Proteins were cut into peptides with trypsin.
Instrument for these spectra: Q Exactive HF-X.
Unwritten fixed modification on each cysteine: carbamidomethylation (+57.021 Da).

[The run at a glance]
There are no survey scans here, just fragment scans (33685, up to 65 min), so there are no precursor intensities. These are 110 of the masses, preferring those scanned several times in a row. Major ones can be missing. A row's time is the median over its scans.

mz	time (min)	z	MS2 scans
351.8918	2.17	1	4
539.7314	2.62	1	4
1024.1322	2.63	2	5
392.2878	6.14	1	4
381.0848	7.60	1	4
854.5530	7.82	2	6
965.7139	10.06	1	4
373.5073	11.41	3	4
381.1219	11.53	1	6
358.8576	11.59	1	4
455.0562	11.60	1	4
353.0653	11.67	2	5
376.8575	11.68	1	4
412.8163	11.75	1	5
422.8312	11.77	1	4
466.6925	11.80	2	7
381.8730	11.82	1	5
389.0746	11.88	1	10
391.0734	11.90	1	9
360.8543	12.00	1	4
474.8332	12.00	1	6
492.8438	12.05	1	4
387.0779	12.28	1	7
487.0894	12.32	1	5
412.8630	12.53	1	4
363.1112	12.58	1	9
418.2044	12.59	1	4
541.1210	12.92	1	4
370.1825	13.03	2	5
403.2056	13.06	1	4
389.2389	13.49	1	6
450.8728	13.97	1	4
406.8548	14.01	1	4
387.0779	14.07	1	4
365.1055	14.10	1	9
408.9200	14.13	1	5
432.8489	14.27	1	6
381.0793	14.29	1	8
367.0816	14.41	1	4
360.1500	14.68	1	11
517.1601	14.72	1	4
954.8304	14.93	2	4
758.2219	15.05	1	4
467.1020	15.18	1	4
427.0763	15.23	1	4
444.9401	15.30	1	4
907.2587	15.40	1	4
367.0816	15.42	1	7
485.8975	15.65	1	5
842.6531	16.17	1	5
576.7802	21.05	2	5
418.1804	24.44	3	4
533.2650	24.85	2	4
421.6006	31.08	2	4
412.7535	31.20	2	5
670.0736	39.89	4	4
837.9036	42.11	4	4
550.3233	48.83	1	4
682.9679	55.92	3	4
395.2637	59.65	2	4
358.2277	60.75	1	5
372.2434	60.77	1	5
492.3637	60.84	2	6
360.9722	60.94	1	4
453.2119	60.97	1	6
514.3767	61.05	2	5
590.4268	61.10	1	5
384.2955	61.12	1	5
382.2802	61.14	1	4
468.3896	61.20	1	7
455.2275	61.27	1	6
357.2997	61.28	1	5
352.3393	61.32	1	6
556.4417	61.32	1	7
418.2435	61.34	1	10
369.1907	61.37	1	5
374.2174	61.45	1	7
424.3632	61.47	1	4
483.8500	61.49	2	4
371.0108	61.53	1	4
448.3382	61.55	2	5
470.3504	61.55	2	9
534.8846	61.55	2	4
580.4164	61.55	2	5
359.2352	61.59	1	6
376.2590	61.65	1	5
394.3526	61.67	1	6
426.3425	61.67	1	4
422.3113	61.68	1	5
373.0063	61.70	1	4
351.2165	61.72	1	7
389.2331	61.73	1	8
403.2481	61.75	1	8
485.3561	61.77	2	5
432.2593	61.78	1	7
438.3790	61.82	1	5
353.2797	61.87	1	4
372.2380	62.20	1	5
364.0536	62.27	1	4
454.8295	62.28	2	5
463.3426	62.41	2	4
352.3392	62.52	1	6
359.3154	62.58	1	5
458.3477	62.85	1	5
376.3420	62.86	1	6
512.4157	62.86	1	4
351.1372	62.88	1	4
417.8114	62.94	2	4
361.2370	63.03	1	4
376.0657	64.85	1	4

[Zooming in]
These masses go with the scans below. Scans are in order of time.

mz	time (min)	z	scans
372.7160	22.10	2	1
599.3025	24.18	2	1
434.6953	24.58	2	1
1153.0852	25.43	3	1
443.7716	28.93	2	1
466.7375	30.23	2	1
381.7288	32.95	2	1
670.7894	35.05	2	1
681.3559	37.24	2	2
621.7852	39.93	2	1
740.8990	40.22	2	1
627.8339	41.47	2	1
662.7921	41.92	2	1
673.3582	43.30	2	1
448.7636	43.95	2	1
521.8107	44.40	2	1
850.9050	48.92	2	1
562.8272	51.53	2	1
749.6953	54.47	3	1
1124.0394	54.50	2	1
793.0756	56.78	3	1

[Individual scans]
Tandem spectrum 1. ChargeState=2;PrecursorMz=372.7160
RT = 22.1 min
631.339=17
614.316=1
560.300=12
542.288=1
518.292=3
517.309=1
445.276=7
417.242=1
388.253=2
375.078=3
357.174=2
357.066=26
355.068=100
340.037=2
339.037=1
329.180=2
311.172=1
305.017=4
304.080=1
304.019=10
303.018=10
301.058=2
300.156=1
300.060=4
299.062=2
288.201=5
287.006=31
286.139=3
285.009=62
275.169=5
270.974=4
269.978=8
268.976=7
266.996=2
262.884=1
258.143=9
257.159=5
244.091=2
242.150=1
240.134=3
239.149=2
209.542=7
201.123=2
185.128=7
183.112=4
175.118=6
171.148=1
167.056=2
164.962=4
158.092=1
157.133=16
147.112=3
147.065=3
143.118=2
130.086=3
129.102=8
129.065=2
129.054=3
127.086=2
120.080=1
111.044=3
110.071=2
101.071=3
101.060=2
Sequence: LADGLQK
Match confidence: 0.99
Ions assigned:
631.339=17 y6
614.316=1 y6-NH3
560.300=12 y5
542.288=1 y5-H2O
518.292=3 n/a
517.309=1 n/a
445.276=7 y4
417.242=1 n/a
388.253=2 y3
375.078=3 n/a
357.174=2 b4
357.066=26 n/a
355.068=100 n/a
340.037=2 n/a
339.037=1 n/a
329.180=2 a4
311.172=1 n/a
305.017=4 n/a
304.080=1 n/a
304.019=10 n/a
303.018=10 n/a
301.058=2 n/a
300.156=1 b3
300.060=4 n/a
299.062=2 n/a
288.201=5 n/a
287.006=31 n/a
286.139=3 n/a
285.009=62 n/a
275.169=5 y2
270.974=4 n/a
269.978=8 n/a
268.976=7 n/a
266.996=2 n/a
262.884=1 n/a
258.143=9 y2-NH3
257.159=5 y2-H2O
244.091=2 n/a
242.150=1 n/a
240.134=3 n/a
239.149=2 n/a
209.542=7 n/a
201.123=2 n/a
185.128=7 b2
183.112=4 n/a
175.118=6 n/a
171.148=1 n/a
167.056=2 n/a
164.962=4 n/a
158.092=1 n/a
157.133=16 a2
147.112=3 y1
147.065=3 n/a
143.118=2 n/a
130.086=3 y1-NH3
129.102=8 y1-H2O
129.065=2 n/a
129.054=3 n/a
127.086=2 n/a
120.080=1 n/a
111.044=3 n/a
110.071=2 n/a
101.071=3 Q immonium
101.060=2 n/a

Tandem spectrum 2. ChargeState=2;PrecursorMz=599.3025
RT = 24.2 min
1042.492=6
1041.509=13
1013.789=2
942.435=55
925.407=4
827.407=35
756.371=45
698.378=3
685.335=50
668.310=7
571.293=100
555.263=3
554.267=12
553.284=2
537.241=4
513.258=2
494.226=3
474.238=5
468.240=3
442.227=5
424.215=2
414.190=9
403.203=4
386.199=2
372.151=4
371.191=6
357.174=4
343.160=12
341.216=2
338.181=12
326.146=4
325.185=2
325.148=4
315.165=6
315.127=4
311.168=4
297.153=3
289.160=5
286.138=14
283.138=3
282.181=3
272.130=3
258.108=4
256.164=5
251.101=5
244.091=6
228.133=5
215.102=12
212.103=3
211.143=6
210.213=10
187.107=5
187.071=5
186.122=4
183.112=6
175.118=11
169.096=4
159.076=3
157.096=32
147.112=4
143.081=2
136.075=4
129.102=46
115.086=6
Sequence: GVVDAANPANNR
Match confidence: 0.99
Ions assigned:
1042.492=6 n/a
1041.509=13 y10
1013.789=2 n/a
942.435=55 y9
925.407=4 y9-NH3
827.407=35 y8
756.371=45 y7
698.378=3 n/a
685.335=50 y6
668.310=7 y6-NH3
571.293=100 y5
555.263=3 n/a
554.267=12 y5-NH3
553.284=2 n/a
537.241=4 n/a
513.258=2 n/a
494.226=3 n/a
474.238=5 y4
468.240=3 n/a
442.227=5 b5
424.215=2 b5-H2O
414.190=9 n/a
403.203=4 y3
386.199=2 n/a
372.151=4 internal DAAN
371.191=6 b4
357.174=4 internal VDAA
343.160=12 n/a
341.216=2 n/a
338.181=12 n/a
326.146=4 n/a
325.185=2 n/a
325.148=4 n/a
315.165=6 n/a
315.127=4 n/a
311.168=4 n/a
297.153=3 n/a
289.160=5 y2
286.138=14 internal VDA
283.138=3 internal ANP
282.181=3 n/a
272.130=3 n/a
258.108=4 internal DAA
256.164=5 b3
251.101=5 n/a
244.091=6 n/a
228.133=5 n/a
215.102=12 internal VD
212.103=3 internal NP
211.143=6 n/a
210.213=10 n/a
187.107=5 internal VD-CO
187.071=5 internal DA
186.122=4 n/a
183.112=6 n/a
175.118=11 y1
169.096=4 internal PA
159.076=3 internal DA-CO
157.096=32 b2
147.112=4 n/a
143.081=2 internal AA
136.075=4 n/a
129.102=46 a2
115.086=6 internal AA-CO

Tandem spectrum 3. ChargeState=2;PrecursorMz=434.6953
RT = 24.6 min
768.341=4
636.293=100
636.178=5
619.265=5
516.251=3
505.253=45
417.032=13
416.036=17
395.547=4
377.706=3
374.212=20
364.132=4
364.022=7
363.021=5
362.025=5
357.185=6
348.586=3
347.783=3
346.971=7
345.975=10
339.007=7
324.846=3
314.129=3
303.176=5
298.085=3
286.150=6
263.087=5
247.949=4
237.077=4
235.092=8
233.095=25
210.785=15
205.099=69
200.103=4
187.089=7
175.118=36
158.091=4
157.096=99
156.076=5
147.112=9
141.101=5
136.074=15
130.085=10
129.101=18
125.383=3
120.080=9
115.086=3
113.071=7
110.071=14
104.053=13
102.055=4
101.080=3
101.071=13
Sequence: TMMMAQR
Match confidence: 0.99
Ions assigned:
768.341=4 n/a
636.293=100 y5
636.178=5 n/a
619.265=5 y5-NH3
516.251=3 n/a
505.253=45 y4
417.032=13 n/a
416.036=17 n/a
395.547=4 n/a
377.706=3 n/a
374.212=20 y3
364.132=4 b3
364.022=7 n/a
363.021=5 n/a
362.025=5 n/a
357.185=6 y3-NH3
348.586=3 n/a
347.783=3 n/a
346.971=7 n/a
345.975=10 n/a
339.007=7 n/a
324.846=3 n/a
314.129=3 n/a
303.176=5 y2
298.085=3 n/a
286.150=6 y2-NH3
263.087=5 internal MM
247.949=4 n/a
237.077=4 n/a
235.092=8 internal MM-CO
233.095=25 b2
210.785=15 n/a
205.099=69 a2
200.103=4 internal AQ
187.089=7 n/a
175.118=36 y1
158.091=4 y1-NH3
157.096=99 n/a
156.076=5 n/a
147.112=9 n/a
141.101=5 n/a
136.074=15 n/a
130.085=10 n/a
129.101=18 n/a
125.383=3 n/a
120.080=9 n/a
115.086=3 n/a
113.071=7 n/a
110.071=14 n/a
104.053=13 M immonium
102.055=4 n/a
101.080=3 n/a
101.071=13 Q immonium

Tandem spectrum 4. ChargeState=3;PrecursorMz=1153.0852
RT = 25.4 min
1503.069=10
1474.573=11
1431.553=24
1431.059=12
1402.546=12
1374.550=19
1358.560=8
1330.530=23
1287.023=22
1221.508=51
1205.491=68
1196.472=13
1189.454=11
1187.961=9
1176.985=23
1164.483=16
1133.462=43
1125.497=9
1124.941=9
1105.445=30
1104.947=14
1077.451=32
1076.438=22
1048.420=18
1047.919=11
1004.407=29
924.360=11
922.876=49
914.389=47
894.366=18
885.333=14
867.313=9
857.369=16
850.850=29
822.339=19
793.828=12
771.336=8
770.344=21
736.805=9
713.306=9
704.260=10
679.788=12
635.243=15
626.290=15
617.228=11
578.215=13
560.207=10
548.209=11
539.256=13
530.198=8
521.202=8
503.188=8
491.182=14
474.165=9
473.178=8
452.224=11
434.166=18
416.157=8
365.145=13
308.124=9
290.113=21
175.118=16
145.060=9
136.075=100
Sequence: none found

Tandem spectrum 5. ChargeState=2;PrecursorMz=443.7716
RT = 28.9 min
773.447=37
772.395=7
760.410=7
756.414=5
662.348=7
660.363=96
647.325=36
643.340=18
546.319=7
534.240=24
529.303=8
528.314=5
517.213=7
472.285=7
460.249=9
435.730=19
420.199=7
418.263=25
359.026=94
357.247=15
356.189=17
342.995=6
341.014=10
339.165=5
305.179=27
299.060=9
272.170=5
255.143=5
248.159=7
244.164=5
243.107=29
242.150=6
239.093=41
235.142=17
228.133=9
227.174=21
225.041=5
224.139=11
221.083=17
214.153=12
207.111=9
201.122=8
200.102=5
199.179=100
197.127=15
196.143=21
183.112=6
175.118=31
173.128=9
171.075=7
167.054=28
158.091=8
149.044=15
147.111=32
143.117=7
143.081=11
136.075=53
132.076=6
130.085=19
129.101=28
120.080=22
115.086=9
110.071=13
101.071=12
Sequence: LLNQLGTK
Match confidence: 0.99
Ions assigned:
773.447=37 y7
772.395=7 n/a
760.410=7 n/a
756.414=5 y7-NH3
662.348=7 n/a
660.363=96 y6
647.325=36 n/a
643.340=18 y6-NH3
546.319=7 y5
534.240=24 n/a
529.303=8 n/a
528.314=5 y5-H2O
517.213=7 n/a
472.285=7 n/a
460.249=9 n/a
435.730=19 n/a
420.199=7 n/a
418.263=25 y4
359.026=94 n/a
357.247=15 n/a
356.189=17 internal LNQ
342.995=6 n/a
341.014=10 n/a
339.165=5 n/a
305.179=27 y3
299.060=9 n/a
272.170=5 n/a
255.143=5 n/a
248.159=7 y2
244.164=5 n/a
243.107=29 n/a
242.150=6 n/a
239.093=41 n/a
235.142=17 n/a
228.133=9 n/a
227.174=21 b2
225.041=5 n/a
224.139=11 n/a
221.083=17 n/a
214.153=12 n/a
207.111=9 n/a
201.122=8 y4-NH3++
200.102=5 n/a
199.179=100 a2
197.127=15 n/a
196.143=21 n/a
183.112=6 n/a
175.118=31 n/a
173.128=9 n/a
171.075=7 n/a
167.054=28 n/a
158.091=8 n/a
149.044=15 n/a
147.111=32 y1
143.117=7 n/a
143.081=11 n/a
136.075=53 n/a
132.076=6 n/a
130.085=19 y1-NH3
129.101=28 y1-H2O
120.080=22 n/a
115.086=9 n/a
110.071=13 n/a
101.071=12 Q immonium

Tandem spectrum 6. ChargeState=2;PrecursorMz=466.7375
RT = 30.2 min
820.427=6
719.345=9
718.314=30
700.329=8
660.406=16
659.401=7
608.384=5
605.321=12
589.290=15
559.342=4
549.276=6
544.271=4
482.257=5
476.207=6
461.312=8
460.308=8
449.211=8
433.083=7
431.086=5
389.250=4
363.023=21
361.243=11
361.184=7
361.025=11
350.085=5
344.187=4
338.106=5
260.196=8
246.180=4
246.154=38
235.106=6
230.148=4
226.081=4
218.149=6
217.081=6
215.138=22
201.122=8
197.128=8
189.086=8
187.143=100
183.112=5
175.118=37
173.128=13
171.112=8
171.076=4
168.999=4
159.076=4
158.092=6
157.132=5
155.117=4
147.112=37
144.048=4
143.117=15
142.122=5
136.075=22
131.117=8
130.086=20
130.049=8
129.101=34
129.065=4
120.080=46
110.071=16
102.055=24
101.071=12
Sequence: TLELDDAR
Match confidence: 0.99
Ions assigned:
820.427=6 n/a
719.345=9 n/a
718.314=30 n/a
700.329=8 n/a
660.406=16 n/a
659.401=7 n/a
608.384=5 n/a
605.321=12 n/a
589.290=15 y5
559.342=4 n/a
549.276=6 n/a
544.271=4 n/a
482.257=5 n/a
476.207=6 y4
461.312=8 n/a
460.308=8 n/a
449.211=8 n/a
433.083=7 n/a
431.086=5 n/a
389.250=4 n/a
363.023=21 n/a
361.243=11 n/a
361.184=7 y3
361.025=11 n/a
350.085=5 n/a
344.187=4 n/a
338.106=5 n/a
260.196=8 n/a
246.180=4 n/a
246.154=38 y2
235.106=6 n/a
230.148=4 n/a
226.081=4 n/a
218.149=6 n/a
217.081=6 n/a
215.138=22 b2
201.122=8 n/a
197.128=8 b2-H2O
189.086=8 n/a
187.143=100 a2
183.112=5 n/a
175.118=37 y1
173.128=13 n/a
171.112=8 n/a
171.076=4 n/a
168.999=4 n/a
159.076=4 n/a
158.092=6 y1-NH3
157.132=5 n/a
155.117=4 n/a
147.112=37 n/a
144.048=4 n/a
143.117=15 n/a
142.122=5 n/a
136.075=22 n/a
131.117=8 n/a
130.086=20 n/a
130.049=8 n/a
129.101=34 n/a
129.065=4 n/a
120.080=46 n/a
110.071=16 n/a
102.055=24 E immonium
101.071=12 n/a

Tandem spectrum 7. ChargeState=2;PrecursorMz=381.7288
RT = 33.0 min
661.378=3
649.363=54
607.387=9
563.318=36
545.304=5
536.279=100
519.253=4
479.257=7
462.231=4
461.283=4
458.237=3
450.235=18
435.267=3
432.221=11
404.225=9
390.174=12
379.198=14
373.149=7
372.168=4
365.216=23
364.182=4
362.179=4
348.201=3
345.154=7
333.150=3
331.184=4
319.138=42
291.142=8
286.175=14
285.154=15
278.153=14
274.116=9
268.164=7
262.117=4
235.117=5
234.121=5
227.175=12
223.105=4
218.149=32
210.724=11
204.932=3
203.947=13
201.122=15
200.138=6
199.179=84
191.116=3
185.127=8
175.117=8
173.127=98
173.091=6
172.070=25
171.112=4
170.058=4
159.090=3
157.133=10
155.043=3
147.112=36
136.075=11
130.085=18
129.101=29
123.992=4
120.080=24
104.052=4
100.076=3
Sequence: unidentified

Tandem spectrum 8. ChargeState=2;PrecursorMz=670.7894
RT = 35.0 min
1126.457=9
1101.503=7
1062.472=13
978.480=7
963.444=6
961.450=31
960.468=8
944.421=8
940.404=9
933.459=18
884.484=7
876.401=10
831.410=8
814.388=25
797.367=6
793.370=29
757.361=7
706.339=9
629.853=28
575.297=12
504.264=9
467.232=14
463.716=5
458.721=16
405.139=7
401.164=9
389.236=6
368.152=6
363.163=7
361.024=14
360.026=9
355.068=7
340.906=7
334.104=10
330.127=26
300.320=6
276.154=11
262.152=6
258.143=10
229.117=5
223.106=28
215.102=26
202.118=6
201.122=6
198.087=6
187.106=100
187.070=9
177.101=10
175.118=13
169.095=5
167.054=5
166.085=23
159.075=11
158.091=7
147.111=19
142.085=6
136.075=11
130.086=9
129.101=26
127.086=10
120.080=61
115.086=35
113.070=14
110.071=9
Sequence: DVDAM[Oxidation]SMADIEK
Match confidence: 0.99
Ions assigned:
1126.457=9 y10
1101.503=7 n/a
1062.472=13 y10-CH4SO
978.480=7 n/a
963.444=6 n/a
961.450=31 n/a
960.468=8 n/a
944.421=8 n/a
940.404=9 y8
933.459=18 n/a
884.484=7 n/a
876.401=10 y8-CH4SO
831.410=8 n/a
814.388=25 n/a
797.367=6 n/a
793.370=29 y7
757.361=7 n/a
706.339=9 y6
629.853=28 n/a
575.297=12 y5
504.264=9 y4
467.232=14 n/a
463.716=5 n/a
458.721=16 n/a
405.139=7 internal SMAD
401.164=9 b4
389.236=6 y3
368.152=6 n/a
363.163=7 n/a
361.024=14 n/a
360.026=9 n/a
355.068=7 n/a
340.906=7 n/a
334.104=10 internal DAM[Oxidation]
330.127=26 b3
300.320=6 n/a
276.154=11 y2
262.152=6 n/a
258.143=10 y2-H2O
229.117=5 n/a
223.106=28 n/a
215.102=26 b2
202.118=6 n/a
201.122=6 n/a
198.087=6 n/a
187.106=100 a2
187.070=9 n/a
177.101=10 n/a
175.118=13 n/a
169.095=5 n/a
167.054=5 n/a
166.085=23 n/a
159.075=11 n/a
158.091=7 n/a
147.111=19 y1
142.085=6 n/a
136.075=11 n/a
130.086=9 y1-NH3
129.101=26 y1-H2O
127.086=10 n/a
120.080=61 n/a
115.086=35 n/a
113.070=14 n/a
110.071=9 n/a

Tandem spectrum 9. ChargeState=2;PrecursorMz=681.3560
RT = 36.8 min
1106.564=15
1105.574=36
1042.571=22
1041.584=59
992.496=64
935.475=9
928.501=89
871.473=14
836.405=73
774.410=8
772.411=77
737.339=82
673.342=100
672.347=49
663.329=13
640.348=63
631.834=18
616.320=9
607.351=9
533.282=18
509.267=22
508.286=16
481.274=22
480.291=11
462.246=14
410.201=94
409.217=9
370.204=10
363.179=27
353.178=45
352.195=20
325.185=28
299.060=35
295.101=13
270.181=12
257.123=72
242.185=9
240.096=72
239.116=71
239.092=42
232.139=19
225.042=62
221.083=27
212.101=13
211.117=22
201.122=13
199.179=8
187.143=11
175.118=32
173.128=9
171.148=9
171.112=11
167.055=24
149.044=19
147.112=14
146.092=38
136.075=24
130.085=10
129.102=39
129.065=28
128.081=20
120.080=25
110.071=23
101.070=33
Sequence: QQIGVVGM[Oxidation]AVMGR
Match confidence: 0.99
Ions assigned:
1106.564=15 n/a
1105.574=36 y11
1042.571=22 n/a
1041.584=59 y11-CH4SO
992.496=64 y10
935.475=9 y9
928.501=89 y10-CH4SO
871.473=14 y9-CH4SO
836.405=73 y8
774.410=8 n/a
772.411=77 y8-CH4SO
737.339=82 y7
673.342=100 y7-CH4SO
672.347=49 precursor-H2O++
663.329=13 n/a
640.348=63 n/a
631.834=18 n/a
616.320=9 y6-CH4SO
607.351=9 b6-H2O
533.282=18 y5
509.267=22 b5-NH3
508.286=16 b5-H2O
481.274=22 n/a
480.291=11 n/a
462.246=14 y4
410.201=94 b4-NH3
409.217=9 b4-H2O
370.204=10 b3
363.179=27 y3
353.178=45 b3-NH3
352.195=20 b3-H2O
325.185=28 n/a
299.060=35 n/a
295.101=13 n/a
270.181=12 internal IGV
257.123=72 b2
242.185=9 n/a
240.096=72 b2-NH3
239.116=71 n/a
239.092=42 n/a
232.139=19 y2
225.042=62 n/a
221.083=27 n/a
212.101=13 n/a
211.117=22 n/a
201.122=13 n/a
199.179=8 n/a
187.143=11 n/a
175.118=32 y1
173.128=9 n/a
171.148=9 n/a
171.112=11 internal IG
167.055=24 n/a
149.044=19 n/a
147.112=14 n/a
146.092=38 n/a
136.075=24 n/a
130.085=10 n/a
129.102=39 n/a
129.065=28 n/a
128.081=20 n/a
120.080=25 n/a
110.071=23 n/a
101.070=33 a1

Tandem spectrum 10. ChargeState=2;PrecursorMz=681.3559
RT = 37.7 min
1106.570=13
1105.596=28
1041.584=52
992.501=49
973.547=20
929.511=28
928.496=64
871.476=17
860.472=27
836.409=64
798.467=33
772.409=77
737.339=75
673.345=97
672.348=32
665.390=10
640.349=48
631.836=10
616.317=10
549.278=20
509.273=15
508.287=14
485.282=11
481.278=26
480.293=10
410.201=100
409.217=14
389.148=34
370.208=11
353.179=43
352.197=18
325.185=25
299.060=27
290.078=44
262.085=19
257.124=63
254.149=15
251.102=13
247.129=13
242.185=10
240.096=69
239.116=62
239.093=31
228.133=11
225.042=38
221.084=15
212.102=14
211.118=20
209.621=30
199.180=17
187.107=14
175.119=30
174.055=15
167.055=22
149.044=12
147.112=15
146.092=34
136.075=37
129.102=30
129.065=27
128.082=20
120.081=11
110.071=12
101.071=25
Same precursor as scan 9. A modification may sit on another residue here, which would move the fragments between the two sites. Recurring here: scan 9's b2, b3, y1, y7, y8, y10 and y11.
Sequence: QQIGVVGMAVM[Oxidation]GR
Match confidence: 0.90
Other candidates: QQIGVVGM[Oxidation]AVMGR [0.05]
These differ only in where the modification sits.
Ions assigned under the best match:
1106.570=13 n/a
1105.596=28 y11
1041.584=52 y11-CH4SO
992.501=49 y10
973.547=20 n/a
929.511=28 n/a
928.496=64 y10-CH4SO
871.476=17 y9-CH4SO
860.472=27 n/a
836.409=64 y8
798.467=33 n/a
772.409=77 y8-CH4SO
737.339=75 y7
673.345=97 y7-CH4SO
672.348=32 precursor-H2O++
665.390=10 n/a
640.349=48 n/a
631.836=10 n/a
616.317=10 n/a
549.278=20 y5
509.273=15 b5-NH3
508.287=14 b5-H2O
485.282=11 y5-CH4SO
481.278=26 n/a
480.293=10 n/a
410.201=100 b4-NH3
409.217=14 b4-H2O
389.148=34 n/a
370.208=11 b3
353.179=43 b3-NH3
352.197=18 b3-H2O
325.185=25 n/a
299.060=27 n/a
290.078=44 n/a
262.085=19 n/a
257.124=63 b2
254.149=15 n/a
251.102=13 n/a
247.129=13 n/a
242.185=10 n/a
240.096=69 b2-NH3
239.116=62 b2-H2O
239.093=31 n/a
228.133=11 n/a
225.042=38 n/a
221.084=15 n/a
212.102=14 n/a
211.118=20 n/a
209.621=30 n/a
199.180=17 n/a
187.107=14 n/a
175.119=30 y1
174.055=15 n/a
167.055=22 n/a
149.044=12 n/a
147.112=15 n/a
146.092=34 n/a
136.075=37 n/a
129.102=30 n/a
129.065=27 n/a
128.082=20 n/a
120.081=11 n/a
110.071=12 n/a
101.071=25 a1

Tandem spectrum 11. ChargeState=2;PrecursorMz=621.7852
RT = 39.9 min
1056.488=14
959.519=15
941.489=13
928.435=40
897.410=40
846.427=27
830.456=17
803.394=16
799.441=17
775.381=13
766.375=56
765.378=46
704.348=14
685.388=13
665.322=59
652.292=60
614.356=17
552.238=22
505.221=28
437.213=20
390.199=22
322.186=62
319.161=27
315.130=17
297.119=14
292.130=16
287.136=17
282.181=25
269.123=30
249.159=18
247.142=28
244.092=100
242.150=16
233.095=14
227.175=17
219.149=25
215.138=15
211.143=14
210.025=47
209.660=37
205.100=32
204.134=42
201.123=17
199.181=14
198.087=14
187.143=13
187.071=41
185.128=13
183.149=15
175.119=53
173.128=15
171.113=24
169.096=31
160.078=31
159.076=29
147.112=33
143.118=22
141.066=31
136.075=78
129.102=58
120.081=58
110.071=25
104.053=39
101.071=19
Sequence: ADGAYLFDADGK
Match confidence: 0.99
Ions assigned:
1056.488=14 y10
959.519=15 n/a
941.489=13 n/a
928.435=40 y8
897.410=40 n/a
846.427=27 n/a
830.456=17 n/a
803.394=16 n/a
799.441=17 n/a
775.381=13 n/a
766.375=56 n/a
765.378=46 y7
704.348=14 n/a
685.388=13 n/a
665.322=59 n/a
652.292=60 y6
614.356=17 n/a
552.238=22 n/a
505.221=28 y5
437.213=20 n/a
390.199=22 y4
322.186=62 n/a
319.161=27 y3
315.130=17 b4
297.119=14 b4-H2O
292.130=16 internal GAY
287.136=17 a4
282.181=25 n/a
269.123=30 n/a
249.159=18 n/a
247.142=28 n/a
244.092=100 b3
242.150=16 n/a
233.095=14 n/a
227.175=17 n/a
219.149=25 n/a
215.138=15 n/a
211.143=14 n/a
210.025=47 n/a
209.660=37 n/a
205.100=32 n/a
204.134=42 y2
201.123=17 n/a
199.181=14 n/a
198.087=14 n/a
187.143=13 n/a
187.071=41 b2
185.128=13 n/a
183.149=15 n/a
175.119=53 n/a
173.128=15 n/a
171.113=24 n/a
169.096=31 n/a
160.078=31 n/a
159.076=29 a2
147.112=33 y1
143.118=22 n/a
141.066=31 n/a
136.075=78 Y immonium
129.102=58 y1-H2O
120.081=58 F immonium
110.071=25 n/a
104.053=39 n/a
101.071=19 n/a

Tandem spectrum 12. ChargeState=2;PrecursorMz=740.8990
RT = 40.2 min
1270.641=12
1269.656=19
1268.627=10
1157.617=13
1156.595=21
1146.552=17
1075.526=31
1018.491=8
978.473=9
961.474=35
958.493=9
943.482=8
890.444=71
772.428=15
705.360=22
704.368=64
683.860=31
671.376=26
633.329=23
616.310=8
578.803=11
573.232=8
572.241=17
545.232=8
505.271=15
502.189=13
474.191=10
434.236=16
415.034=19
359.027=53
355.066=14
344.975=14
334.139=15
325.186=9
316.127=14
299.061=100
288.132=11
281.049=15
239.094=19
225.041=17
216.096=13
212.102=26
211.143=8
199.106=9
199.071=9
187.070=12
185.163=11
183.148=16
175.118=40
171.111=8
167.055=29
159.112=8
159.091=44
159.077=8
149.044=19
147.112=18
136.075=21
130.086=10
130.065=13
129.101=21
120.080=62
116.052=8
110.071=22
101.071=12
Sequence: IPNPTWTPTANIR
Match confidence: 0.85
Ions assigned:
1270.641=12 y11
1269.656=19 n/a
1268.627=10 n/a
1157.617=13 n/a
1156.595=21 y10
1146.552=17 n/a
1075.526=31 n/a
1018.491=8 n/a
978.473=9 n/a
961.474=35 n/a
958.493=9 y8
943.482=8 n/a
890.444=71 b8-NH3
772.428=15 y7
705.360=22 n/a
704.368=64 n/a
683.860=31 n/a
671.376=26 y6
633.329=23 n/a
616.310=8 n/a
578.803=11 y10++
573.232=8 n/a
572.241=17 n/a
545.232=8 n/a
505.271=15 b5-H2O
502.189=13 n/a
474.191=10 n/a
434.236=16 n/a
415.034=19 n/a
359.027=53 n/a
355.066=14 n/a
344.975=14 n/a
334.139=15 n/a
325.186=9 b3
316.127=14 n/a
299.061=100 n/a
288.132=11 n/a
281.049=15 n/a
239.094=19 n/a
225.041=17 n/a
216.096=13 n/a
212.102=26 n/a
211.143=8 b2
199.106=9 n/a
199.071=9 n/a
187.070=12 n/a
185.163=11 n/a
183.148=16 a2
175.118=40 y1
171.111=8 n/a
167.055=29 n/a
159.112=8 n/a
159.091=44 W immonium
159.077=8 n/a
149.044=19 n/a
147.112=18 n/a
136.075=21 n/a
130.086=10 n/a
130.065=13 n/a
129.101=21 n/a
120.080=62 n/a
116.052=8 n/a
110.071=22 n/a
101.071=12 n/a
Probable co-eluting peptide: EGFANAWAQAGTTR (2+, m/z 740.35): 187.07 = b2 | 334.14 = b3 | 633.33 = y6 | 961.47 = y9 | 1146.55 = y11

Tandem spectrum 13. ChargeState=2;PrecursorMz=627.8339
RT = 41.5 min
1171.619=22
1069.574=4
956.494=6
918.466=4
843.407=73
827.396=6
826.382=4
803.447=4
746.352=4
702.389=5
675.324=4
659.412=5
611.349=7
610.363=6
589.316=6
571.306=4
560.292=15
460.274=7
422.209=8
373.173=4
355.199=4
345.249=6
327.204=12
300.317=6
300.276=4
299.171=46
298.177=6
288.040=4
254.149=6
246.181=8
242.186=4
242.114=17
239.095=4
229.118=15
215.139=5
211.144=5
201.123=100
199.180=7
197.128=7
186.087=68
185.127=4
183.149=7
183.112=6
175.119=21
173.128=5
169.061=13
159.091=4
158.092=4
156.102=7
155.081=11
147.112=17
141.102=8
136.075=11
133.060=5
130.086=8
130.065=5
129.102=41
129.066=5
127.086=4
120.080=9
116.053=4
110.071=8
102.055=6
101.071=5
Sequence: GQLIPADWQAR
Match confidence: 0.99
Ions assigned:
1171.619=22 n/a
1069.574=4 y9
956.494=6 y8
918.466=4 n/a
843.407=73 y7
827.396=6 n/a
826.382=4 y7-NH3
803.447=4 n/a
746.352=4 y6
702.389=5 n/a
675.324=4 y5
659.412=5 n/a
611.349=7 n/a
610.363=6 n/a
589.316=6 n/a
571.306=4 n/a
560.292=15 y4
460.274=7 n/a
422.209=8 y7++
373.173=4 n/a
355.199=4 n/a
345.249=6 n/a
327.204=12 n/a
300.317=6 n/a
300.276=4 n/a
299.171=46 b3
298.177=6 n/a
288.040=4 n/a
254.149=6 n/a
246.181=8 n/a
242.186=4 n/a
242.114=17 n/a
239.095=4 n/a
229.118=15 n/a
215.139=5 n/a
211.144=5 n/a
201.123=100 n/a
199.180=7 n/a
197.128=7 n/a
186.087=68 b2
185.127=4 n/a
183.149=7 n/a
183.112=6 n/a
175.119=21 y1
173.128=5 n/a
169.061=13 b2-NH3
159.091=4 W immonium
158.092=4 a2
156.102=7 n/a
155.081=11 n/a
147.112=17 n/a
141.102=8 n/a
136.075=11 n/a
133.060=5 n/a
130.086=8 n/a
130.065=5 n/a
129.102=41 n/a
129.066=5 n/a
127.086=4 n/a
120.080=9 n/a
116.053=4 n/a
110.071=8 n/a
102.055=6 n/a
101.071=5 Q immonium

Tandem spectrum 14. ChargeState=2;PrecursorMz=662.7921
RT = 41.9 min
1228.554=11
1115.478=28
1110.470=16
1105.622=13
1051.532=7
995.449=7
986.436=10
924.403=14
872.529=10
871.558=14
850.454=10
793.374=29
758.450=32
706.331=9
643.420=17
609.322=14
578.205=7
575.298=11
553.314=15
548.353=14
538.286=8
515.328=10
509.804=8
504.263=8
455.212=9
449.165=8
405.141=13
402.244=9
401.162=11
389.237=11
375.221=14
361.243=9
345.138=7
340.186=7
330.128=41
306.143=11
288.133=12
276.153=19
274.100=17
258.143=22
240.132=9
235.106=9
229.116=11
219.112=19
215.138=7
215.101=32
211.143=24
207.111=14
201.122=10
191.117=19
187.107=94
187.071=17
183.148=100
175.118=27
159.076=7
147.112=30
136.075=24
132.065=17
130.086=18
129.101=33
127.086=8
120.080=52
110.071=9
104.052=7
Relative to scan 8, this peptide measures about 15.99 Da lighter. The peaks in common include that scan's b4, y1, y2, y3, y4, y5, y6 and y7. Shifted by that mass: that scan's y8 to 924.40, y10 to 1110.47.
Sequence: DVDAMSMADIEK
Match confidence: 0.99
Ions assigned:
1228.554=11 n/a
1115.478=28 n/a
1110.470=16 y10
1105.622=13 n/a
1051.532=7 n/a
995.449=7 y9
986.436=10 n/a
924.403=14 y8
872.529=10 n/a
871.558=14 n/a
850.454=10 n/a
793.374=29 y7
758.450=32 n/a
706.331=9 y6
643.420=17 n/a
609.322=14 n/a
578.205=7 n/a
575.298=11 y5
553.314=15 n/a
548.353=14 n/a
538.286=8 n/a
515.328=10 n/a
509.804=8 n/a
504.263=8 y4
455.212=9 n/a
449.165=8 n/a
405.141=13 internal DAMS
402.244=9 n/a
401.162=11 b4
389.237=11 y3
375.221=14 n/a
361.243=9 n/a
345.138=7 n/a
340.186=7 n/a
330.128=41 b3
306.143=11 n/a
288.133=12 n/a
276.153=19 y2
274.100=17 n/a
258.143=22 y2-H2O
240.132=9 n/a
235.106=9 n/a
229.116=11 n/a
219.112=19 n/a
215.138=7 n/a
215.101=32 b2
211.143=24 n/a
207.111=14 n/a
201.122=10 n/a
191.117=19 n/a
187.107=94 a2
187.071=17 n/a
183.148=100 n/a
175.118=27 n/a
159.076=7 n/a
147.112=30 y1
136.075=24 n/a
132.065=17 n/a
130.086=18 y1-NH3
129.101=33 y1-H2O
127.086=8 n/a
120.080=52 n/a
110.071=9 n/a
104.052=7 M immonium

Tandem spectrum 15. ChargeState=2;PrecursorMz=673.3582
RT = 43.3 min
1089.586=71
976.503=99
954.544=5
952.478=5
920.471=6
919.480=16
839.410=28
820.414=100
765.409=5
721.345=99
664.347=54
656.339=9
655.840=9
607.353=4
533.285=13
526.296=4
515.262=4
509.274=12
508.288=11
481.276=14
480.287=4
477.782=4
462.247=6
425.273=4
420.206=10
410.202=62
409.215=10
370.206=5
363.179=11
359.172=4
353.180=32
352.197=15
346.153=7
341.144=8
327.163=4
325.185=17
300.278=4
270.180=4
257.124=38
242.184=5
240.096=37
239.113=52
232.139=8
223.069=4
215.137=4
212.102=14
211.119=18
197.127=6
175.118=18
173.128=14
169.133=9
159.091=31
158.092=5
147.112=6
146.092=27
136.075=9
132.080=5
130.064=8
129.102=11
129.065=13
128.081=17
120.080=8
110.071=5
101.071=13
Relative to scan 10, the neutral mass is about 16.00 Da lighter. Recurring here: scan 10's b2, b3 and y1. Moved by the same mass: scan 10's y5 to 533.29, y7 to 721.35, y8 to 820.41, y10 to 976.50, y11 to 1089.59.
Sequence: QQIGVVGMAVMGR
Match confidence: 0.99
Ions assigned:
1089.586=71 y11
976.503=99 y10
954.544=5 n/a
952.478=5 n/a
920.471=6 n/a
919.480=16 y9
839.410=28 n/a
820.414=100 y8
765.409=5 n/a
721.345=99 y7
664.347=54 precursor-H2O++
656.339=9 n/a
655.840=9 n/a
607.353=4 b6-H2O
533.285=13 y5
526.296=4 b5
515.262=4 n/a
509.274=12 b5-NH3
508.288=11 b5-H2O
481.276=14 n/a
480.287=4 n/a
477.782=4 n/a
462.247=6 y4
425.273=4 n/a
420.206=10 n/a
410.202=62 b4-NH3
409.215=10 b4-H2O
370.206=5 b3
363.179=11 y3
359.172=4 internal VGMA
353.180=32 b3-NH3
352.197=15 b3-H2O
346.153=7 y3-NH3
341.144=8 n/a
327.163=4 n/a
325.185=17 n/a
300.278=4 n/a
270.180=4 internal IGV
257.124=38 b2
242.184=5 n/a
240.096=37 b2-NH3
239.113=52 b2-H2O
232.139=8 y2
223.069=4 n/a
215.137=4 n/a
212.102=14 n/a
211.119=18 n/a
197.127=6 n/a
175.118=18 y1
173.128=14 n/a
169.133=9 n/a
159.091=31 n/a
158.092=5 y1-NH3
147.112=6 n/a
146.092=27 n/a
136.075=9 n/a
132.080=5 n/a
130.064=8 n/a
129.102=11 n/a
129.065=13 n/a
128.081=17 n/a
120.080=8 n/a
110.071=5 n/a
101.071=13 a1

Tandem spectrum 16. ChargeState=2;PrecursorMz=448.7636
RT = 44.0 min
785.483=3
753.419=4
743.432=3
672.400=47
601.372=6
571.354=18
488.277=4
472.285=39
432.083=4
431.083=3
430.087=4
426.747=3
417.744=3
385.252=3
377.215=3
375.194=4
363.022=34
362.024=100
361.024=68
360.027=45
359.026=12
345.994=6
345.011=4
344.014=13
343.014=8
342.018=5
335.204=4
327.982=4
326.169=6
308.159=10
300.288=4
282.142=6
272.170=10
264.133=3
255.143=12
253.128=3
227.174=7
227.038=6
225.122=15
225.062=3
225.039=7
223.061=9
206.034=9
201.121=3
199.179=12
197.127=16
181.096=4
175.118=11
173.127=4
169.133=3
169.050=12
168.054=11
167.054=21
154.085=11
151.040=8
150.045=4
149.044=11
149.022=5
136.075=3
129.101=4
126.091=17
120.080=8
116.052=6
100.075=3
Sequence: [Gln->pyro-Glu]-QLTLPVSR
Match confidence: 0.95
Ions assigned:
785.483=3 y7
753.419=4 n/a
743.432=3 n/a
672.400=47 y6
601.372=6 n/a
571.354=18 y5
488.277=4 n/a
472.285=39 n/a
432.083=4 n/a
431.083=3 n/a
430.087=4 n/a
426.747=3 n/a
417.744=3 n/a
385.252=3 n/a
377.215=3 n/a
375.194=4 n/a
363.022=34 n/a
362.024=100 n/a
361.024=68 n/a
360.027=45 n/a
359.026=12 n/a
345.994=6 n/a
345.011=4 n/a
344.014=13 n/a
343.014=8 n/a
342.018=5 n/a
335.204=4 n/a
327.982=4 n/a
326.169=6 b3
308.159=10 b3-H2O
300.288=4 n/a
282.142=6 n/a
272.170=10 n/a
264.133=3 n/a
255.143=12 n/a
253.128=3 n/a
227.174=7 n/a
227.038=6 n/a
225.122=15 b2
225.062=3 n/a
225.039=7 n/a
223.061=9 n/a
206.034=9 n/a
201.121=3 n/a
199.179=12 n/a
197.127=16 a2
181.096=4 n/a
175.118=11 y1
173.127=4 n/a
169.133=3 n/a
169.050=12 n/a
168.054=11 n/a
167.054=21 n/a
154.085=11 n/a
151.040=8 n/a
150.045=4 n/a
149.044=11 n/a
149.022=5 n/a
136.075=3 n/a
129.101=4 n/a
126.091=17 n/a
120.080=8 n/a
116.052=6 n/a
100.075=3 n/a

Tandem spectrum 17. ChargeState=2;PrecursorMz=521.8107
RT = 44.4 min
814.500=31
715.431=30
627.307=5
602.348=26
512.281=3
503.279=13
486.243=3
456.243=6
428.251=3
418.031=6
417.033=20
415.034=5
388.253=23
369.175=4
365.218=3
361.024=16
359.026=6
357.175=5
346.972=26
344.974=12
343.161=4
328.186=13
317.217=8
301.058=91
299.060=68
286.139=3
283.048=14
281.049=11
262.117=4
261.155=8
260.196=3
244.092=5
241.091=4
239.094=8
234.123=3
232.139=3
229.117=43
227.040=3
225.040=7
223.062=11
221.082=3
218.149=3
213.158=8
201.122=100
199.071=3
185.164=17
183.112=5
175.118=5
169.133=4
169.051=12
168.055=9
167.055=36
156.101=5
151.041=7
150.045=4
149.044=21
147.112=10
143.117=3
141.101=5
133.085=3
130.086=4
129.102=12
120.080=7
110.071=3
Sequence: DIVLVDAGLK
Match confidence: 0.99
Ions assigned:
814.500=31 y8
715.431=30 y7
627.307=5 n/a
602.348=26 y6
512.281=3 n/a
503.279=13 y5
486.243=3 n/a
456.243=6 n/a
428.251=3 n/a
418.031=6 n/a
417.033=20 n/a
415.034=5 n/a
388.253=23 y4
369.175=4 n/a
365.218=3 n/a
361.024=16 n/a
359.026=6 n/a
357.175=5 internal DAGL
346.972=26 n/a
344.974=12 n/a
343.161=4 internal VDAG
328.186=13 b3
317.217=8 y3
301.058=91 n/a
299.060=68 n/a
286.139=3 internal VDA
283.048=14 n/a
281.049=11 n/a
262.117=4 n/a
261.155=8 n/a
260.196=3 y2
244.092=5 internal DAG
241.091=4 n/a
239.094=8 n/a
234.123=3 n/a
232.139=3 n/a
229.117=43 b2
227.040=3 n/a
225.040=7 n/a
223.062=11 n/a
221.082=3 n/a
218.149=3 n/a
213.158=8 n/a
201.122=100 a2
199.071=3 n/a
185.164=17 n/a
183.112=5 n/a
175.118=5 n/a
169.133=4 n/a
169.051=12 n/a
168.055=9 n/a
167.055=36 n/a
156.101=5 n/a
151.041=7 n/a
150.045=4 n/a
149.044=21 n/a
147.112=10 y1
143.117=3 n/a
141.101=5 n/a
133.085=3 n/a
130.086=4 y1-NH3
129.102=12 y1-H2O
120.080=7 n/a
110.071=3 n/a

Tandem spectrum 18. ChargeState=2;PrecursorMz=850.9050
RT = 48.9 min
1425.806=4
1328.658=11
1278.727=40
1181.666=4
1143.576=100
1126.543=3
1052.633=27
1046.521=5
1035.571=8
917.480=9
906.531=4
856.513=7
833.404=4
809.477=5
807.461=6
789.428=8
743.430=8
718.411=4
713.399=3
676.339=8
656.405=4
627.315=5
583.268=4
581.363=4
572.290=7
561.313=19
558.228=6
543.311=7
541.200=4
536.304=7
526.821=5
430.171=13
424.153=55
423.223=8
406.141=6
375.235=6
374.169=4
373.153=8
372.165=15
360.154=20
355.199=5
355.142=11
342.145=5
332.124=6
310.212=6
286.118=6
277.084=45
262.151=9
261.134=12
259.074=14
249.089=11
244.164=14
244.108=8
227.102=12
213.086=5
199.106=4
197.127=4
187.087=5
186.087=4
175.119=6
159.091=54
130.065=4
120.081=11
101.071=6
Sequence: GEWGQPEQLDWISR
Match confidence: 0.99
Ions assigned:
1425.806=4 n/a
1328.658=11 y11
1278.727=40 n/a
1181.666=4 n/a
1143.576=100 y9
1126.543=3 y9-NH3
1052.633=27 n/a
1046.521=5 y8
1035.571=8 n/a
917.480=9 y7
906.531=4 n/a
856.513=7 n/a
833.404=4 n/a
809.477=5 n/a
807.461=6 n/a
789.428=8 y6
743.430=8 n/a
718.411=4 n/a
713.399=3 n/a
676.339=8 y5
656.405=4 n/a
627.315=5 y10-H2O++
583.268=4 internal PEQLD
581.363=4 n/a
572.290=7 y9++
561.313=19 y4
558.228=6 b5
543.311=7 n/a
541.200=4 b5-NH3
536.304=7 n/a
526.821=5 n/a
430.171=13 b4
424.153=55 n/a
423.223=8 n/a
406.141=6 n/a
375.235=6 y3
374.169=4 n/a
373.153=8 b3
372.165=15 internal WGQ
360.154=20 n/a
355.199=5 n/a
355.142=11 b3-H2O
342.145=5 n/a
332.124=6 n/a
310.212=6 n/a
286.118=6 n/a
277.084=45 n/a
262.151=9 y2
261.134=12 n/a
259.074=14 n/a
249.089=11 n/a
244.164=14 n/a
244.108=8 internal WG
227.102=12 internal PE
213.086=5 n/a
199.106=4 internal PE-CO
197.127=4 n/a
187.087=5 n/a
186.087=4 internal GQ
175.119=6 y1
159.091=54 W immonium
130.065=4 n/a
120.081=11 n/a
101.071=6 Q immonium
Probable co-eluting peptide: M[Oxidation]EFPEPVISIAVEPK (2+, m/z 851.44): 244.16 = y2 | 277.08 = b2 | 424.15 = b3 | 543.31 = y5 | 743.43 = y7 | 856.51 = y8 | 1052.63 = y10 | 1278.73 = y12

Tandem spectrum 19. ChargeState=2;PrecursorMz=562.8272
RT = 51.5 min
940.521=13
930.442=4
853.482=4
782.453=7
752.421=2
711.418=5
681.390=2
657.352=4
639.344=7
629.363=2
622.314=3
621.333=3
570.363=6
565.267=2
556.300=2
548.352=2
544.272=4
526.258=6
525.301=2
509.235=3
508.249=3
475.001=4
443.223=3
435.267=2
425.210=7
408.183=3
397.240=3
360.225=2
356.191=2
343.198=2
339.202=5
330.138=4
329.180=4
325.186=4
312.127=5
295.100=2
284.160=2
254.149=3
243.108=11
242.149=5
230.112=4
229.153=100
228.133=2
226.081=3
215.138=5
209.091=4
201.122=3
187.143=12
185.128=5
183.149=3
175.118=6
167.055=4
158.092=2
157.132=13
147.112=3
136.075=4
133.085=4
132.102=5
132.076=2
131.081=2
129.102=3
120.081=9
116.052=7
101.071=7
Sequence: ALSAAYLFLR
Match confidence: 0.99
Ions assigned:
940.521=13 y8
930.442=4 n/a
853.482=4 y7
782.453=7 y6
752.421=2 n/a
711.418=5 y5
681.390=2 n/a
657.352=4 n/a
639.344=7 n/a
629.363=2 n/a
622.314=3 n/a
621.333=3 n/a
570.363=6 n/a
565.267=2 n/a
556.300=2 n/a
548.352=2 y4
544.272=4 n/a
526.258=6 n/a
525.301=2 n/a
509.235=3 n/a
508.249=3 n/a
475.001=4 n/a
443.223=3 n/a
435.267=2 y3
425.210=7 n/a
408.183=3 n/a
397.240=3 n/a
360.225=2 n/a
356.191=2 n/a
343.198=2 b4
339.202=5 n/a
330.138=4 n/a
329.180=4 n/a
325.186=4 b4-H2O
312.127=5 n/a
295.100=2 n/a
284.160=2 n/a
254.149=3 b3-H2O
243.108=11 n/a
242.149=5 n/a
230.112=4 internal SAA
229.153=100 n/a
228.133=2 n/a
226.081=3 n/a
215.138=5 n/a
209.091=4 n/a
201.122=3 n/a
187.143=12 n/a
185.128=5 b2
183.149=3 n/a
175.118=6 y1
167.055=4 n/a
158.092=2 y1-NH3
157.132=13 a2
147.112=3 n/a
136.075=4 Y immonium
133.085=4 n/a
132.102=5 n/a
132.076=2 n/a
131.081=2 n/a
129.102=3 n/a
120.081=9 F immonium
116.052=7 n/a
101.071=7 n/a

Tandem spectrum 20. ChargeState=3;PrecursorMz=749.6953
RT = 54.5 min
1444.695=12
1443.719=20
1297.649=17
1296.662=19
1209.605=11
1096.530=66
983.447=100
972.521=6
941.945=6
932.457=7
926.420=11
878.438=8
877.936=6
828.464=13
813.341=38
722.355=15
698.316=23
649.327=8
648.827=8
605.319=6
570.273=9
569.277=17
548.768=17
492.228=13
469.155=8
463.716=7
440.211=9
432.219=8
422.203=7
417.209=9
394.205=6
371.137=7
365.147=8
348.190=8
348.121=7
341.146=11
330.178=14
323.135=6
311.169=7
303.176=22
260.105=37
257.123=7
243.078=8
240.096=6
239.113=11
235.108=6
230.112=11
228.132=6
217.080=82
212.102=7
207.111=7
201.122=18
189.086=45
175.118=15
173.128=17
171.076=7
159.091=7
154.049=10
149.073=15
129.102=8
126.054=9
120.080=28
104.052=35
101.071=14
Sequence: SEMQQTVFSILGIDEHEQR
Match confidence: 0.99
Ions assigned:
1444.695=12 n/a
1443.719=20 y12
1297.649=17 n/a
1296.662=19 y11
1209.605=11 y10
1096.530=66 y9
983.447=100 y8
972.521=6 n/a
941.945=6 n/a
932.457=7 n/a
926.420=11 y7
878.438=8 y15-NH3++ isotope
877.936=6 y15-NH3++
828.464=13 n/a
813.341=38 y6
722.355=15 y12++
698.316=23 y5
649.327=8 y11++ isotope
648.827=8 y11++
605.319=6 y10++
570.273=9 n/a
569.277=17 y4
548.768=17 y9++
492.228=13 y8++
469.155=8 n/a
463.716=7 y7++
440.211=9 n/a
432.219=8 y3
422.203=7 n/a
417.209=9 n/a
394.205=6 n/a
371.137=7 n/a
365.147=8 n/a
348.190=8 internal TVF
348.121=7 b3
341.146=11 y5-NH3++
330.178=14 internal TVF-H2O
323.135=6 n/a
311.169=7 n/a
303.176=22 y2
260.105=37 internal MQ
257.123=7 internal QQ
243.078=8 n/a
240.096=6 n/a
239.113=11 n/a
235.108=6 internal FS
230.112=11 internal QT
228.132=6 n/a
217.080=82 b2
212.102=7 internal QT-H2O
207.111=7 internal FS-CO
201.122=18 internal TV
189.086=45 a2
175.118=15 y1
173.128=17 internal TV-CO
171.076=7 n/a
159.091=7 n/a
154.049=10 n/a
149.073=15 n/a
129.102=8 n/a
126.054=9 n/a
120.080=28 F immonium
104.052=35 M immonium
101.071=14 Q immonium

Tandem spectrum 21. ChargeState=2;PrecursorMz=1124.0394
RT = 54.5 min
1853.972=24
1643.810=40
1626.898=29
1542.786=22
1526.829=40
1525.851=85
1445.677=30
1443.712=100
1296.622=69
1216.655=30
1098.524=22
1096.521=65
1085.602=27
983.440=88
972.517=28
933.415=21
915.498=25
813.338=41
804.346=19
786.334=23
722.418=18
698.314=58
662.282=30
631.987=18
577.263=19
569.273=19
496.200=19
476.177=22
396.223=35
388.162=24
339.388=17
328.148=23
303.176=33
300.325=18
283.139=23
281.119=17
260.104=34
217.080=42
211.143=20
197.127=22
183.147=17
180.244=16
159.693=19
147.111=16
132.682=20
Same neutral mass as scan 20, at another charge and at about the same time. Shared peaks include scan 20's b2, y2, y4, y5, y6, y8, y9 and y12.
Sequence: SEMQQTVFSILGIDEHEQR
Match confidence: 0.99
Ions assigned:
1853.972=24 n/a
1643.810=40 y14
1626.898=29 n/a
1542.786=22 y13
1526.829=40 n/a
1525.851=85 n/a
1445.677=30 n/a
1443.712=100 y12
1296.622=69 y11
1216.655=30 n/a
1098.524=22 n/a
1096.521=65 y9
1085.602=27 n/a
983.440=88 y8
972.517=28 n/a
933.415=21 b8-H2O
915.498=25 n/a
813.338=41 y6
804.346=19 b7
786.334=23 b7-H2O
722.418=18 n/a
698.314=58 y5
662.282=30 n/a
631.987=18 n/a
577.263=19 n/a
569.273=19 y4
496.200=19 n/a
476.177=22 b4
396.223=35 n/a
388.162=24 internal MQQ
339.388=17 n/a
328.148=23 n/a
303.176=33 y2
300.325=18 n/a
283.139=23 n/a
281.119=17 n/a
260.104=34 internal MQ
217.080=42 b2
211.143=20 n/a
197.127=22 n/a
183.147=17 n/a
180.244=16 n/a
159.693=19 n/a
147.111=16 n/a
132.682=20 n/a

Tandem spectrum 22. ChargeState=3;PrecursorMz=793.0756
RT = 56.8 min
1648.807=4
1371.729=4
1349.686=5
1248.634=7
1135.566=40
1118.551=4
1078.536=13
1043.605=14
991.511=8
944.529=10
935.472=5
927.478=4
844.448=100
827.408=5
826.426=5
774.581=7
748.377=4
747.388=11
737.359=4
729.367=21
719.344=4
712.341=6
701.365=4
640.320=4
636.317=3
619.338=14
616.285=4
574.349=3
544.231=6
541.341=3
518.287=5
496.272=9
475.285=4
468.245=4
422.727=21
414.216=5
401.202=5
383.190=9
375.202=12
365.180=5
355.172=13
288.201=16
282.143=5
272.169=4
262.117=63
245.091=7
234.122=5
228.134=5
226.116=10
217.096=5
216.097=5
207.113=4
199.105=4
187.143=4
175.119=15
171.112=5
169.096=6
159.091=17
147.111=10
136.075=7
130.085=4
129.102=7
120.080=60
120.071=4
Sequence: FNLPAWPTTTIGSFPQTTEIR
Match confidence: 0.99
Ions assigned:
1648.807=4 n/a
1371.729=4 n/a
1349.686=5 y12
1248.634=7 y11
1135.566=40 y10
1118.551=4 y10-NH3
1078.536=13 y9
1043.605=14 n/a
991.511=8 y8
944.529=10 n/a
935.472=5 n/a
927.478=4 b8
844.448=100 y7
827.408=5 y7-NH3
826.426=5 b7
774.581=7 n/a
748.377=4 n/a
747.388=11 y6
737.359=4 n/a
729.367=21 b6
719.344=4 n/a
712.341=6 b6-NH3
701.365=4 n/a
640.320=4 n/a
636.317=3 n/a
619.338=14 y5
616.285=4 n/a
574.349=3 n/a
544.231=6 n/a
541.341=3 n/a
518.287=5 y4
496.272=9 y8++
475.285=4 n/a
468.245=4 n/a
422.727=21 y7++
414.216=5 y7-NH3++
401.202=5 internal PTTT
383.190=9 n/a
375.202=12 b3
365.180=5 n/a
355.172=13 internal PAW
288.201=16 y2
282.143=5 n/a
272.169=4 n/a
262.117=63 b2
245.091=7 b2-NH3
234.122=5 a2
228.134=5 internal NL
226.116=10 internal PQ
217.096=5 n/a
216.097=5 n/a
207.113=4 n/a
199.105=4 internal PT
187.143=4 n/a
175.119=15 y1
171.112=5 internal IG
169.096=6 internal PA
159.091=17 W immonium
147.111=10 n/a
136.075=7 n/a
130.085=4 n/a
129.102=7 n/a
120.080=60 F immonium
120.071=4 n/a

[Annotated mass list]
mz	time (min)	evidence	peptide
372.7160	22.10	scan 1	LADGLQK
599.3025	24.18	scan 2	GVVDAANPANNR
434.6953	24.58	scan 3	TMMMAQR
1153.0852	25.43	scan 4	unassigned
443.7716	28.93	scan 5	LLNQLGTK
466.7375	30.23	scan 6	TLELDDAR
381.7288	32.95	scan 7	unassigned
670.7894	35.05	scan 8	DVDAM[Oxidation]SMADIEK
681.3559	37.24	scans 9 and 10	QQIGVVGM[Oxidation]AVMGR
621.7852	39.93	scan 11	ADGAYLFDADGK
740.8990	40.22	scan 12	IPNPTWTPTANIR
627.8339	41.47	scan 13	GQLIPADWQAR
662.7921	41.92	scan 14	DVDAMSMADIEK
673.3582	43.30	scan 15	QQIGVVGMAVMGR
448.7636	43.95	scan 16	[Gln->pyro-Glu]-QLTLPVSR
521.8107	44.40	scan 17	DIVLVDAGLK
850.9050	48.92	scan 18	GEWGQPEQLDWISR
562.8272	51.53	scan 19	ALSAAYLFLR
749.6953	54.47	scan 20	SEMQQTVFSILGIDEHEQR
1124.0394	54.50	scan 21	SEMQQTVFSILGIDEHEQR
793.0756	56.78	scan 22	FNLPAWPTTTIGSFPQTTEIR